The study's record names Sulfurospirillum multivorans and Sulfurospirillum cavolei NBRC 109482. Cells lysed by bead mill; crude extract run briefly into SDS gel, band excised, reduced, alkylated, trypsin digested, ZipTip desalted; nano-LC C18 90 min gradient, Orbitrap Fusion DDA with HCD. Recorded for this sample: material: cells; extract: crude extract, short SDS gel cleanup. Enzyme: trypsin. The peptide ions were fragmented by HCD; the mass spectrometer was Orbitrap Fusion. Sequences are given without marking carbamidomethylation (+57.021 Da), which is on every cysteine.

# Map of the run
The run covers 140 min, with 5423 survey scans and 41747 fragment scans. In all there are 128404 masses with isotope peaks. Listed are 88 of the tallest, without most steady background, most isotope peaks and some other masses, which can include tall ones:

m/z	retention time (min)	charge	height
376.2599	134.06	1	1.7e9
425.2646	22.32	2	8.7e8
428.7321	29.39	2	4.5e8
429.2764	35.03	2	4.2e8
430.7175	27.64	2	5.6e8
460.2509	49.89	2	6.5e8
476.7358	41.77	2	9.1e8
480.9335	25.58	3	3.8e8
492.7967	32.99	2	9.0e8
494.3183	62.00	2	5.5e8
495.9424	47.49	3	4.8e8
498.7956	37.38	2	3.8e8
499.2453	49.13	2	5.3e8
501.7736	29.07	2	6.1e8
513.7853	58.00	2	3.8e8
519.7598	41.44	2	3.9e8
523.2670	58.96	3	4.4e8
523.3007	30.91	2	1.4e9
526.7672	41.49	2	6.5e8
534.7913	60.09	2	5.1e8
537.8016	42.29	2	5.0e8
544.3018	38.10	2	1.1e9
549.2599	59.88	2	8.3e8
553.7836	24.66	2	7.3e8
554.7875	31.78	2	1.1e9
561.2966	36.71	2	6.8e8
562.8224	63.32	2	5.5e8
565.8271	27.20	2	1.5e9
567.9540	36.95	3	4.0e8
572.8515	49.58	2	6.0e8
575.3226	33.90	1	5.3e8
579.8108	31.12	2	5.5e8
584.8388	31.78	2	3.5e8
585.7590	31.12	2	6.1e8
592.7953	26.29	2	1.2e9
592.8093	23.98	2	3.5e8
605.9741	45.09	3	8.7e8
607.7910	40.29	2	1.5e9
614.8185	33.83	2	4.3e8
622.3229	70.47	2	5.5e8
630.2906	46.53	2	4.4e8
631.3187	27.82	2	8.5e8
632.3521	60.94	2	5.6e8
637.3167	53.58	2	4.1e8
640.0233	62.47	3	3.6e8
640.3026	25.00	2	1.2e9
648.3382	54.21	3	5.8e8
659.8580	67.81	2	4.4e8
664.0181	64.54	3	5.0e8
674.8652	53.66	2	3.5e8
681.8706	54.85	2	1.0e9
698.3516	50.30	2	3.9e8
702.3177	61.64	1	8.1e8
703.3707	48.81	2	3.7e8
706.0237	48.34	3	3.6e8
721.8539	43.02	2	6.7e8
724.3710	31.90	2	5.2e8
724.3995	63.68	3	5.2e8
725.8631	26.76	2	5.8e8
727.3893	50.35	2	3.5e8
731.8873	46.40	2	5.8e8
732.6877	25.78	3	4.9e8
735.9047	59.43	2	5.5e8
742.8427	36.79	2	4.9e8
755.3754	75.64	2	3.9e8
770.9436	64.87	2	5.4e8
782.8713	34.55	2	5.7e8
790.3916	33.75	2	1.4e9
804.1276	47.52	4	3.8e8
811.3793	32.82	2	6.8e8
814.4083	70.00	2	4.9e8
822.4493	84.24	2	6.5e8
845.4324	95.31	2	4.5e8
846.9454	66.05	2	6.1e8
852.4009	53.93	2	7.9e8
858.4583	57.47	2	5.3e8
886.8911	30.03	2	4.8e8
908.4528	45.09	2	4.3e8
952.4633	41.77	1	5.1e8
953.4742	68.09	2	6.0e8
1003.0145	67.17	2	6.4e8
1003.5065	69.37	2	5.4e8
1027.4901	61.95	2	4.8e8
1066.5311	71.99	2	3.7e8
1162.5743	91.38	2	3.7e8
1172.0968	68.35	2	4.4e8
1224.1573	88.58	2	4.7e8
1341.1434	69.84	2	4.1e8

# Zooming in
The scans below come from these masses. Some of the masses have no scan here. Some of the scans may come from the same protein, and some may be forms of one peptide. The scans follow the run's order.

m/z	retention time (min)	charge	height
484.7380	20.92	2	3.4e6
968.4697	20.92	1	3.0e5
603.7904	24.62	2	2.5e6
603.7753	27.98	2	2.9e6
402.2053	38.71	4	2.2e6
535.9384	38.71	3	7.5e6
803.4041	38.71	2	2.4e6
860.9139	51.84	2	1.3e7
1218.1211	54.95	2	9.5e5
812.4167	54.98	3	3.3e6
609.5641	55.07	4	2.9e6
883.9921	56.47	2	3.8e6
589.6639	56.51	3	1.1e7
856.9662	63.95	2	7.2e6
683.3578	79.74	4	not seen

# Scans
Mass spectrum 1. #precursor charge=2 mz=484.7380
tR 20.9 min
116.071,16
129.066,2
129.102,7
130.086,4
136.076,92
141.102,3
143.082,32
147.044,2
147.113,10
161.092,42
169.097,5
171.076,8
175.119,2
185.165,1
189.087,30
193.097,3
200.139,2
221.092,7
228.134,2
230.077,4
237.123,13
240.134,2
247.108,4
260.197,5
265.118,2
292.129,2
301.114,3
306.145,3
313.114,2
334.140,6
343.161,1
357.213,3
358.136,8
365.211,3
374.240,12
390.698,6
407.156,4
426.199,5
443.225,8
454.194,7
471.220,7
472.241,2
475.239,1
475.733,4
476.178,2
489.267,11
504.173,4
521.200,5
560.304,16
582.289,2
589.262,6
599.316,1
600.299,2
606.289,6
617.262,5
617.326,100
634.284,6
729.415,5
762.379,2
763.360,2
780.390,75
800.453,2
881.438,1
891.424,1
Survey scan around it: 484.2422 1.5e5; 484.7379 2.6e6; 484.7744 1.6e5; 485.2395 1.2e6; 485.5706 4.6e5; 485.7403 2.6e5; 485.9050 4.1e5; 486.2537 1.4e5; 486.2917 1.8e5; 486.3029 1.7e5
Assignments:
* 147.113 = y1
* 260.197 = y2
* 374.240 = y3
* 489.267 = y4
* 560.304 = y5
* 617.326 = y6
* 780.390 = y7
* 390.698 = y7++
* 881.438 = y8
* 189.087 = b2
* 129.102 = y1-H2O
* 130.086 = y1-NH3
* 357.213 = y3-NH3
* 472.241 = y4-NH3
* 599.316 = y6-H2O
* 600.299 = y6-NH3
* 762.379 = y7-H2O
* 763.360 = y7-NH3
* 171.076 = b2-H2O
* 334.140 = b3-H2O
* 161.092 = a2
* 475.733 = prec-H2O++
* 129.066 = int(GA)
* 193.097 = int(YG-CO)
* 200.139 = int(NI-CO)
* 221.092 = int(YG)
* 228.134 = int(NI)
* 230.077 = int(DN)
* 237.123 = int(TY-CO)
* 247.108 = int(TY-H2O)
* 265.118 = int(TY)
* 292.129 = int(YGA)
* 301.114 = int(ADN)
* 343.161 = int(DNI)
* 358.136 = int(GADN)
* 407.156 = int(YGAD)
* 136.076 = imm(Y)
Proposed sequence: STYGADNIK (almost certain, 99%)

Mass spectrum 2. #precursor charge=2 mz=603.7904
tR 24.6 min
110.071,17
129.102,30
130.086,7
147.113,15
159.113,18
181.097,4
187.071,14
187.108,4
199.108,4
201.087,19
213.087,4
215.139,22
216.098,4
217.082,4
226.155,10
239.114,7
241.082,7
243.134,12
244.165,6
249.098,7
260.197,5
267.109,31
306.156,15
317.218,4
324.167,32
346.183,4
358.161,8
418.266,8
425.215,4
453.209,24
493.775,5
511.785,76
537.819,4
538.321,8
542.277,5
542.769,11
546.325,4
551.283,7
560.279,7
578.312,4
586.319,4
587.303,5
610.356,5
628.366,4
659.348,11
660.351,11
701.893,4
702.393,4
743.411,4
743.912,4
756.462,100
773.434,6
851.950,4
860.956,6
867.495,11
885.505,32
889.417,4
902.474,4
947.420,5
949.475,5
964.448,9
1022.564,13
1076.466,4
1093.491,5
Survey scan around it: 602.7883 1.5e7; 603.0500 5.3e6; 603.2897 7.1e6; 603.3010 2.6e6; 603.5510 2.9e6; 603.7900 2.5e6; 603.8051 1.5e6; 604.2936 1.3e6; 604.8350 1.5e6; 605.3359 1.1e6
Assignments:
* 346.183 = y3
* 560.279 = y5
* 659.348 = y6
* 187.071 = b2
* 542.277 = y5-H2O
* 660.351 = y6 isotope
Proposed sequence: EGSCIVVDNGR picked at isotope +1 (less likely, 35%)

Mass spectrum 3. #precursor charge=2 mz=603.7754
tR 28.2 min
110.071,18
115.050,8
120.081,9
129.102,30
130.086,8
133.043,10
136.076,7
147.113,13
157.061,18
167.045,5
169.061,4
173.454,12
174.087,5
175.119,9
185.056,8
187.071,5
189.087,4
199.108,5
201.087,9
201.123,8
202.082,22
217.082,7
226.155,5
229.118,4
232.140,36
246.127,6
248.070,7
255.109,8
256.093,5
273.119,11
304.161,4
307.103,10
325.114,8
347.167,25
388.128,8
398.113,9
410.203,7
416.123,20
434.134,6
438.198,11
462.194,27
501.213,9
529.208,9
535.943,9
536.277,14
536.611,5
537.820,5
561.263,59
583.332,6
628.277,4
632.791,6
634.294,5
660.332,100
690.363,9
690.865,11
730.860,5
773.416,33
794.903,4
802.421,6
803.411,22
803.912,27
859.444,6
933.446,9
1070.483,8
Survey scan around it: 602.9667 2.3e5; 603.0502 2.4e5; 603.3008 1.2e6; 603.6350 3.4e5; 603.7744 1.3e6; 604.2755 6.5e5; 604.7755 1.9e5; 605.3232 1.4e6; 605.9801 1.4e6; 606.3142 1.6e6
Assignments:
* 175.119 = y1
* 232.140 = y2
* 347.167 = y3
* 462.194 = y4
* 561.263 = y5
* 660.332 = y6
* 773.416 = y7
* 933.446 = y8
* 187.071 = b2
* 434.134 = b4
* 169.061 = b2-H2O
* 256.093 = b3-H2O
* 416.123 = b4-H2O
* 529.208 = b5-H2O
* 628.277 = b6-H2O
* 248.070 = int(SC)
* 133.043 = imm(C(cam))
Proposed sequence: EGSCIVVDN[Deamidated]GR (almost certain, 99%)

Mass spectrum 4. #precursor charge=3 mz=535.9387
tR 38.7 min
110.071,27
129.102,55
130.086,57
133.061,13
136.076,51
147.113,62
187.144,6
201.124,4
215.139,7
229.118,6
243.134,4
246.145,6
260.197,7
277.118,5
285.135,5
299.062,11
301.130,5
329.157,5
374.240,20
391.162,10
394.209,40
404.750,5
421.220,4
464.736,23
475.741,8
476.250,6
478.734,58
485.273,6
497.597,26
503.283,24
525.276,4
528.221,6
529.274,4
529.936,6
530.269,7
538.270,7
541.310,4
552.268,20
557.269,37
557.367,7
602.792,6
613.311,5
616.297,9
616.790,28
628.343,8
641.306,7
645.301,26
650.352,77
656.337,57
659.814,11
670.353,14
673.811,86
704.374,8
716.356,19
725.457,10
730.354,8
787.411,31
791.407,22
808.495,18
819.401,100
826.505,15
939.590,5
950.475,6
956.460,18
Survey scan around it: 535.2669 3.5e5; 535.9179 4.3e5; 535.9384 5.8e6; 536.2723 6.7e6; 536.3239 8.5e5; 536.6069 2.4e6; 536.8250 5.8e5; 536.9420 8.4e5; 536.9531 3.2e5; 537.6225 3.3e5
Assignments:
* 147.113 = y1
* 260.197 = y2
* 374.240 = y4
* 503.283 = y5
* 650.352 = y6
* 787.411 = y7
* 394.209 = y7++
* 950.475 = y8
* 475.741 = y8++
* 525.276 = y9++
* 497.597 = y13+++
* 329.157 = b3
* 557.269 = b5
* 656.337 = b6
* 819.401 = b7
* 956.460 = b8
* 478.734 = b8++
* 552.268 = b9++
* 616.790 = b10++
* 645.301 = b11++
* 673.811 = b12++
* 730.354 = b13++
* 129.102 = y1-H2O
* 130.086 = y1-NH3
* 485.273 = y5-H2O
* 529.274 = a5
* 628.343 = a6
* 791.407 = a7
* 529.936 = prec-H2O+++
* 530.269 = prec-NH3+++
* 201.124 = int(VE-CO)
* 229.118 = int(VE)
* 277.118 = int(FE)
* 285.135 = int(HF)
* 301.130 = int(YH)
* 391.162 = int(FEGG)
* 110.071 = imm(H)
* 136.076 = imm(Y)
Proposed sequence: DGRVEVYHFEGGIK (almost certain, 99%)

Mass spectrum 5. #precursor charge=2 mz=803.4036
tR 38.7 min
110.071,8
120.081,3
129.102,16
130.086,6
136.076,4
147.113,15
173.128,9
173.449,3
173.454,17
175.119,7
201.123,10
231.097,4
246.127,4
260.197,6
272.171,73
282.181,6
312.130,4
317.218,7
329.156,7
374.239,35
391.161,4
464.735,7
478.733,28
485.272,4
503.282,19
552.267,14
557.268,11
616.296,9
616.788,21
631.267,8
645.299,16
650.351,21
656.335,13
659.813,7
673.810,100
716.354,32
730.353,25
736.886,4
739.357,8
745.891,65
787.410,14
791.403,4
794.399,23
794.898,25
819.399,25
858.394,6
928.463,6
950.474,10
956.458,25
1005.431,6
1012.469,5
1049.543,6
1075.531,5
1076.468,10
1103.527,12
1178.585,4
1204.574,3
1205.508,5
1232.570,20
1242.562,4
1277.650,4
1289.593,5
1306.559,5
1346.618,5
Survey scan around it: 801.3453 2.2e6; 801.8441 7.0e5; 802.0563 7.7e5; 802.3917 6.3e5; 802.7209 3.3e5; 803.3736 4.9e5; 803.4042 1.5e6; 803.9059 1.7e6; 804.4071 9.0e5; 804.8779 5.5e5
The same neutral mass as scan 4, in a different charge state and at about the same time. Recurring here: scan 4's b13++, y1, y2, y4, y5, y6, y7 and y8.
Assignments:
* 147.113 = y1
* 260.197 = y2
* 317.218 = y3
* 374.239 = y4
* 503.282 = y5
* 650.351 = y6
* 787.410 = y7
* 950.474 = y8
* 1049.543 = y9
* 1178.585 = y10
* 1277.650 = y11
* 745.891 = y13++
* 329.156 = b3
* 557.268 = b5
* 656.335 = b6
* 819.399 = b7
* 956.458 = b8
* 478.733 = b8++
* 1103.527 = b9
* 552.267 = b9++
* 1232.570 = b10
* 616.788 = b10++
* 1289.593 = b11
* 645.299 = b11++
* 1346.618 = b12
* 673.810 = b12++
* 730.353 = b13++
* 129.102 = y1-H2O
* 130.086 = y1-NH3
* 485.272 = y5-H2O
* 736.886 = y13-H2O++
* 312.130 = b3-NH3
* 791.403 = a7
* 928.463 = a8
* 1075.531 = a9
* 1204.574 = a10
* 794.399 = prec-H2O++
* 794.898 = prec-NH3++
* 391.161 = int(FEGG)
* 110.071 = imm(H)
* 120.081 = imm(F)
* 136.076 = imm(Y)
Proposed sequence: DGRVEVYHFEGGIK (almost certain, 99%)

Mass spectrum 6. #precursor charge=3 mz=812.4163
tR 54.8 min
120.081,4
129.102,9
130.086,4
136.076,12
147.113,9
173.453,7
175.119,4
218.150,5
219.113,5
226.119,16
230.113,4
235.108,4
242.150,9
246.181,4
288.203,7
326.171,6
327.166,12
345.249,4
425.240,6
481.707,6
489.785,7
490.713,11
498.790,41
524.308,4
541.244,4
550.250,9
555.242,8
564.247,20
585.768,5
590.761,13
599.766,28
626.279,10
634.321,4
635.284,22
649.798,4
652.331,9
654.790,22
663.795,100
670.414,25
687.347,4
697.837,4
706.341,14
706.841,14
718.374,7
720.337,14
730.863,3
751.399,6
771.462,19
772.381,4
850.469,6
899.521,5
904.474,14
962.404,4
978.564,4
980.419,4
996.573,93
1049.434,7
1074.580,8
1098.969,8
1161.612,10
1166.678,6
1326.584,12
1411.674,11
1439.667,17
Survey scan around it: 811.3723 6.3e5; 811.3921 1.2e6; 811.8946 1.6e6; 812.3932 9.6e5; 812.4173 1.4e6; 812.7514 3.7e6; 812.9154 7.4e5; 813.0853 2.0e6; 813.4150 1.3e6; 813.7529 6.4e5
Assignments:
* 147.113 = y1
* 246.181 = y2
* 345.249 = y3
* 670.414 = y6
* 771.462 = y7
* 899.521 = y8
* 996.573 = y9
* 498.790 = y9++
* 1166.678 = y11
* 980.419 = b8
* 490.713 = b8++
* 564.247 = b9++
* 599.766 = b10++
* 635.284 = b11++
* 1326.584 = b12
* 663.795 = b12++
* 1439.667 = b13
* 720.337 = b13++
* 129.102 = y1-H2O
* 130.086 = y1-NH3
* 978.564 = y9-H2O
* 489.785 = y9-H2O++
* 962.404 = b8-H2O
* 481.707 = b8-H2O++
* 555.242 = b9-H2O++
* 590.761 = b10-H2O++
* 626.279 = b11-H2O++
* 654.790 = b12-H2O++
* 1411.674 = a13
* 219.113 = int(FA)
* 226.119 = int(PQ)
* 230.113 = int(QT)
* 242.150 = int(AGI)
* 326.171 = int(PLD)
* 327.166 = int(PQT)
* 425.240 = int(PLDV)
* 524.308 = int(PLDVV)
* 652.331 = int(PQTPLD)
* 120.081 = imm(F)
Proposed sequence: EGNEHRQEFAAGIPQTPLDVVK (almost certain, 99%)

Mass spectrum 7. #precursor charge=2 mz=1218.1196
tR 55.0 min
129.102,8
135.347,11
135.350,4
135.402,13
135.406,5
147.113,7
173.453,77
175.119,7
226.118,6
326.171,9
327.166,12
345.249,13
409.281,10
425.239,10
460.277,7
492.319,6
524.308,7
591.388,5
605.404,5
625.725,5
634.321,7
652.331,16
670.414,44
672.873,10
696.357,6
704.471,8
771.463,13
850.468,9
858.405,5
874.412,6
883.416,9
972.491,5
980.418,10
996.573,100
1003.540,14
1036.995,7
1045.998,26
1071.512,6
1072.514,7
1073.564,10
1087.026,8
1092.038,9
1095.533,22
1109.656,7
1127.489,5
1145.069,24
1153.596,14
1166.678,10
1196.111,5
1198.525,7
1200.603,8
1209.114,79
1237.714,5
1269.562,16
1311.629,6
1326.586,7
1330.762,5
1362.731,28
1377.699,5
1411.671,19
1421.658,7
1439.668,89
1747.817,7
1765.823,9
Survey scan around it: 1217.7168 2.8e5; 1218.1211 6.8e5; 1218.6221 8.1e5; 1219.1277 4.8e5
The same neutral mass as scan 6, in a different charge state and at about the same time. Shared peaks include scan 6's b12, b13, y1, y3, y6, y7, y9 and y11.
Assignments:
* 147.113 = y1
* 345.249 = y3
* 460.277 = y4
* 670.414 = y6
* 771.463 = y7
* 996.573 = y9
* 1109.656 = y10
* 1166.678 = y11
* 1237.714 = y12
* 1003.540 = y18++
* 1153.596 = y21++
* 980.418 = b8
* 1127.489 = b9
* 1198.525 = b10
* 1269.562 = b11
* 1326.586 = b12
* 1439.668 = b13
* 1765.823 = b16
* 883.416 = b16++
* 1045.998 = b19++
* 1095.533 = b20++
* 1145.069 = b21++
* 129.102 = y1-H2O
* 1421.658 = b13-H2O
* 1747.817 = b16-H2O
* 874.412 = b16-H2O++
* 1036.995 = b19-H2O++
* 1087.026 = b20-NH3++
* 1411.671 = a13
* 1209.114 = prec-H2O++
* 226.118 = int(PQ)
* 326.171 = int(PLD)
* 327.166 = int(PQT)
* 425.239 = int(PLDV)
* 524.308 = int(PLDVV)
* 652.331 = int(PQTPLD)
Proposed sequence: EGNEHRQEFAAGIPQTPLDVVK (almost certain, 99%)

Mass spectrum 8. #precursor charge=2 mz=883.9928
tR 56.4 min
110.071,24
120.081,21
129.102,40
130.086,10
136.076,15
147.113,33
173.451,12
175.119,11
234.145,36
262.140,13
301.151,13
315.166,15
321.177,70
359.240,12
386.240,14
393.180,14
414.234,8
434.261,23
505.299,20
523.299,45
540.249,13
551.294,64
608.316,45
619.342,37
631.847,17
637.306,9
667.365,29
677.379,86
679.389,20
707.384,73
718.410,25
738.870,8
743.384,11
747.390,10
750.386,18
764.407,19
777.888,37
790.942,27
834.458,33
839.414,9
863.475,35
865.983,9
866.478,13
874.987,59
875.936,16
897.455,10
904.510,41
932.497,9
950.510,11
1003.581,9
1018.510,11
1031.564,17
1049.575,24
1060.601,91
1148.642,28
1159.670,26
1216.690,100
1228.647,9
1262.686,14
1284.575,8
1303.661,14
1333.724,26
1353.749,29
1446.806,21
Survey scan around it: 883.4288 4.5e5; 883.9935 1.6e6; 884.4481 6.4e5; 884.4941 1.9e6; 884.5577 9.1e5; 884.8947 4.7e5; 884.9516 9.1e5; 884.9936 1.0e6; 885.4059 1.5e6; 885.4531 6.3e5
Assignments:
* 147.113 = y1
* 234.145 = y2
* 321.177 = y3
* 434.261 = y4
* 505.299 = y5
* 619.342 = y6
* 718.410 = y7
* 904.510 = y9
* 1003.581 = y10
* 1060.601 = y11
* 1159.670 = y12
* 1216.690 = y13
* 1353.749 = y14
* 677.379 = y14++
* 790.942 = y17++
* 834.458 = y18++
* 301.151 = b4
* 414.234 = b5
* 551.294 = b6
* 608.316 = b7
* 707.384 = b8
* 764.407 = b9
* 863.475 = b10
* 950.510 = b11
* 1049.575 = b12
* 1148.642 = b13
* 1262.686 = b14
* 631.847 = b14++
* 1333.724 = b15
* 667.365 = b15++
* 1446.806 = b16
* 129.102 = y1-H2O
* 130.086 = y1-NH3
* 932.497 = b11-H2O
* 1031.564 = b12-H2O
* 386.240 = a5
* 523.299 = a6
* 679.389 = a8
* 874.987 = prec-H2O++
* 315.166 = int(SGGL)
* 110.071 = imm(H)
Proposed sequence: VSGGLHGVGVSVVNALSSK (almost certain, 99%)

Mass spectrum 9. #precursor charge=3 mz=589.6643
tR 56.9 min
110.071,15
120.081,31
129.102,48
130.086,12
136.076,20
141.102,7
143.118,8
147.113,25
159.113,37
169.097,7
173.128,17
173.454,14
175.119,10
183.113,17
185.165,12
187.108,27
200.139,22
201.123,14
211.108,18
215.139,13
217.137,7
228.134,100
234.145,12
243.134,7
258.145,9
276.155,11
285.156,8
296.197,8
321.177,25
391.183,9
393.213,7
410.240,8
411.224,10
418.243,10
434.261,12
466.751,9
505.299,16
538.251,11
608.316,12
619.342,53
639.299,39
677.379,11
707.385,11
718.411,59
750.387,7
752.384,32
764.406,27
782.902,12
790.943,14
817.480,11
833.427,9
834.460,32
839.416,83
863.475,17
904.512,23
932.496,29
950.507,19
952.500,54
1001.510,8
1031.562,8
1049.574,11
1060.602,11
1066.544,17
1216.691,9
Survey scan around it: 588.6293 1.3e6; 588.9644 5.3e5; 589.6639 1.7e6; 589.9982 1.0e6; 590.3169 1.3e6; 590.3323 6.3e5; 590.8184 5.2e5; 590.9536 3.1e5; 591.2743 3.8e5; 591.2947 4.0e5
The same neutral mass as scan 8, at another charge. Shared peaks include scan 8's y6, y7, y9, y11, y13, y14++, y17++ and y18++.
Assignments:
* 147.113 = y1
* 234.145 = y2
* 321.177 = y3
* 434.261 = y4
* 505.299 = y5
* 619.342 = y6
* 718.411 = y7
* 817.480 = y8
* 904.512 = y9
* 1060.602 = y11
* 1216.691 = y13
* 677.379 = y14++
* 790.943 = y17++
* 834.460 = y18++
* 187.108 = b2
* 608.316 = b7
* 707.385 = b8
* 764.406 = b9
* 863.475 = b10
* 950.507 = b11
* 1049.574 = b12
* 129.102 = y1-H2O
* 130.086 = y1-NH3
* 169.097 = b2-H2O
* 932.496 = b11-H2O
* 466.751 = b11-H2O++
* 1031.562 = b12-H2O
* 159.113 = a2
* 173.128 = int(LS-CO)
* 183.113 = int(LS-H2O)
* 201.123 = int(LS)
* 228.134 = int(GGL)
* 285.156 = int(VNA)
* 110.071 = imm(H)
Proposed sequence: VSGGLHGVGVSVVNALSSK (almost certain, 99%)

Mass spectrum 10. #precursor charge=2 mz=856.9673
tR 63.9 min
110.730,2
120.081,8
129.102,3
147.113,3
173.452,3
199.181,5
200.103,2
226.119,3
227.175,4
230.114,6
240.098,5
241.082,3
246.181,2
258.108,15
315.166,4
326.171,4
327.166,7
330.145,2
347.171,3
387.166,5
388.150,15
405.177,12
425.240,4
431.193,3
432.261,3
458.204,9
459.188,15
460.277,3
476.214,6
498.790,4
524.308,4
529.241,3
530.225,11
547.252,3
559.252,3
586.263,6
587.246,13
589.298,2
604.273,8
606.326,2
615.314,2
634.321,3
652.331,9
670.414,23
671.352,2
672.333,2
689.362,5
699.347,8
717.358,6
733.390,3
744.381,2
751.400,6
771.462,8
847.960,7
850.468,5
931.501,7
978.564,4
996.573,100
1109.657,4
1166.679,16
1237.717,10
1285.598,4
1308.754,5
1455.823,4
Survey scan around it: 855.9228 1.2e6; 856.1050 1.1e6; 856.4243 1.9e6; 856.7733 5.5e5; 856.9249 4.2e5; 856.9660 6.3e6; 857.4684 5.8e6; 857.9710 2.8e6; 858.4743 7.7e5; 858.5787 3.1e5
Relative to scan 7, the neutral mass is about 722.30 Da lighter. Recurring here: that scan's y1, y4, y6, y7, y9, y10, y11 and y12. Moved by the same mass: that scan's b8 to 258.108 (b2 here), b9 to 405.177 (b3 here), b10 to 476.214 (b4 here), b11 to 547.252 (b5 here), b12 to 604.273 (b6 here).
Assignments:
* 147.113 = y1
* 246.181 = y2
* 460.277 = y4
* 670.414 = y6
* 771.462 = y7
* 996.573 = y9
* 498.790 = y9++
* 1109.657 = y10
* 1166.679 = y11
* 1237.717 = y12
* 1308.754 = y13
* 1455.823 = y14
* 258.108 = b2
* 405.177 = b3
* 476.214 = b4
* 547.252 = b5
* 604.273 = b6
* 717.358 = b7
* 129.102 = y1-H2O
* 978.564 = y9-H2O
* 240.098 = b2-H2O
* 241.082 = b2-NH3
* 387.166 = b3-H2O
* 388.150 = b3-NH3
* 458.204 = b4-H2O
* 459.188 = b4-NH3
* 529.241 = b5-H2O
* 530.225 = b5-NH3
* 586.263 = b6-H2O
* 587.246 = b6-NH3
* 699.347 = b7-H2O
* 230.114 = a2
* 689.362 = a7
* 847.960 = prec-H2O++
* 200.103 = int(AAG)
* 226.119 = int(PQ)
* 326.171 = int(PLD)
* 327.166 = int(PQT)
* 347.171 = int(FAAG)
* 425.240 = int(PLDV)
* 524.308 = int(PLDVV)
* 652.331 = int(PQTPLD)
* 120.081 = imm(F)
Proposed sequence: QEFAAGIPQTPLDVVK (almost certain, 99%)

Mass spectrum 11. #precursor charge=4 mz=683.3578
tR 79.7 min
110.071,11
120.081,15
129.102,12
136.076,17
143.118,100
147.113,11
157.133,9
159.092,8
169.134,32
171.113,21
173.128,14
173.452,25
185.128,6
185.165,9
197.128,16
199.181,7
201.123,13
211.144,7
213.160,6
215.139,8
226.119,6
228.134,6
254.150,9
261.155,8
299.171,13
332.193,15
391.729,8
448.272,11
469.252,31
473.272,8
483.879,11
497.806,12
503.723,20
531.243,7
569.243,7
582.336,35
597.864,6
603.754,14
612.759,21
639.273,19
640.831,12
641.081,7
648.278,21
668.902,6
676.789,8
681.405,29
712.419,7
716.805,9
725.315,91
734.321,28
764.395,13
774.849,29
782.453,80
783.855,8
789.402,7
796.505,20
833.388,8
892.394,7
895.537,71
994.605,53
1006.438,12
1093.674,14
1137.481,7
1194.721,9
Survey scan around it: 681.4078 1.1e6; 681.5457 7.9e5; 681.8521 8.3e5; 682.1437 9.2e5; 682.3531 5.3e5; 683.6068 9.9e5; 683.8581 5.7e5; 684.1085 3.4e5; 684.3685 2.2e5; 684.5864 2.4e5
Assignments:
* 147.113 = y1
* 261.155 = y3
* 332.193 = y4
* 469.252 = y5
* 582.336 = y6
* 681.405 = y7
* 782.453 = y8
* 391.729 = y8++
* 895.537 = y9
* 448.272 = y9++
* 994.605 = y10
* 497.806 = y10++
* 1093.674 = y11
* 1194.721 = y12
* 597.864 = y12++
* 668.902 = y14++
* 712.419 = y15++
* 640.831 = y25++++
* 171.113 = b2
* 129.102 = y1-H2O
* 143.118 = a2
* 169.134 = int(PV-CO)
* 173.128 = int(TV-CO)
* 185.165 = int(VL-CO)
* 197.128 = int(PV)
* 201.123 = int(TV)
* 211.144 = int(IP)
* 213.160 = int(VL)
* 215.139 = int(LT)
* 254.150 = int(PVG)
* 110.071 = imm(H)
* 159.092 = imm(W)
* 641.081 = y25++++ isotope
Proposed sequence: GIPVGWHEGENMSAATVVLTVLHAGGK (almost certain, 99%)

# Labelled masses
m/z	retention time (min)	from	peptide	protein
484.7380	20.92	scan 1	STYGADNIK	gyrB
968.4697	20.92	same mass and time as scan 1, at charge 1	STYGADNIK	gyrB
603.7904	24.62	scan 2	EGSCIVVDNGR picked at isotope +1 (only a guess)	gyrB, if the peptide is right
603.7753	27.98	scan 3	EGSCIVVDN[Deamidated]GR	gyrB
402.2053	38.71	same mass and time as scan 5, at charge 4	DGRVEVYHFEGGIK	gyrB
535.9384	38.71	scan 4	DGRVEVYHFEGGIK	gyrB
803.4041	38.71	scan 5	DGRVEVYHFEGGIK	gyrB
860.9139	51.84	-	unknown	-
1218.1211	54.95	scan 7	EGNEHRQEFAAGIPQTPLDVVK	gyrB
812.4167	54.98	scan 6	EGNEHRQEFAAGIPQTPLDVVK	gyrB
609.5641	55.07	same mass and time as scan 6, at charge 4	EGNEHRQEFAAGIPQTPLDVVK	gyrB
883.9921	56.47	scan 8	VSGGLHGVGVSVVNALSSK	gyrB
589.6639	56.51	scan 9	VSGGLHGVGVSVVNALSSK	gyrB
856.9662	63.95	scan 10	QEFAAGIPQTPLDVVK	gyrB
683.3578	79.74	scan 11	GIPVGWHEGENMSAATVVLTVLHAGGK	gyrB

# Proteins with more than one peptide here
- Scans 1, 3, 4, 5, 6, 7, 8, 9, 10 and 11: 7 peptides of DNA gyrase subunit B (gyrB, A0AA86E118). These scans cover residues 2-10, 64-101, 109-127, 135-156 and 207-220 of its 770 residues. Scan 2 may belong here too.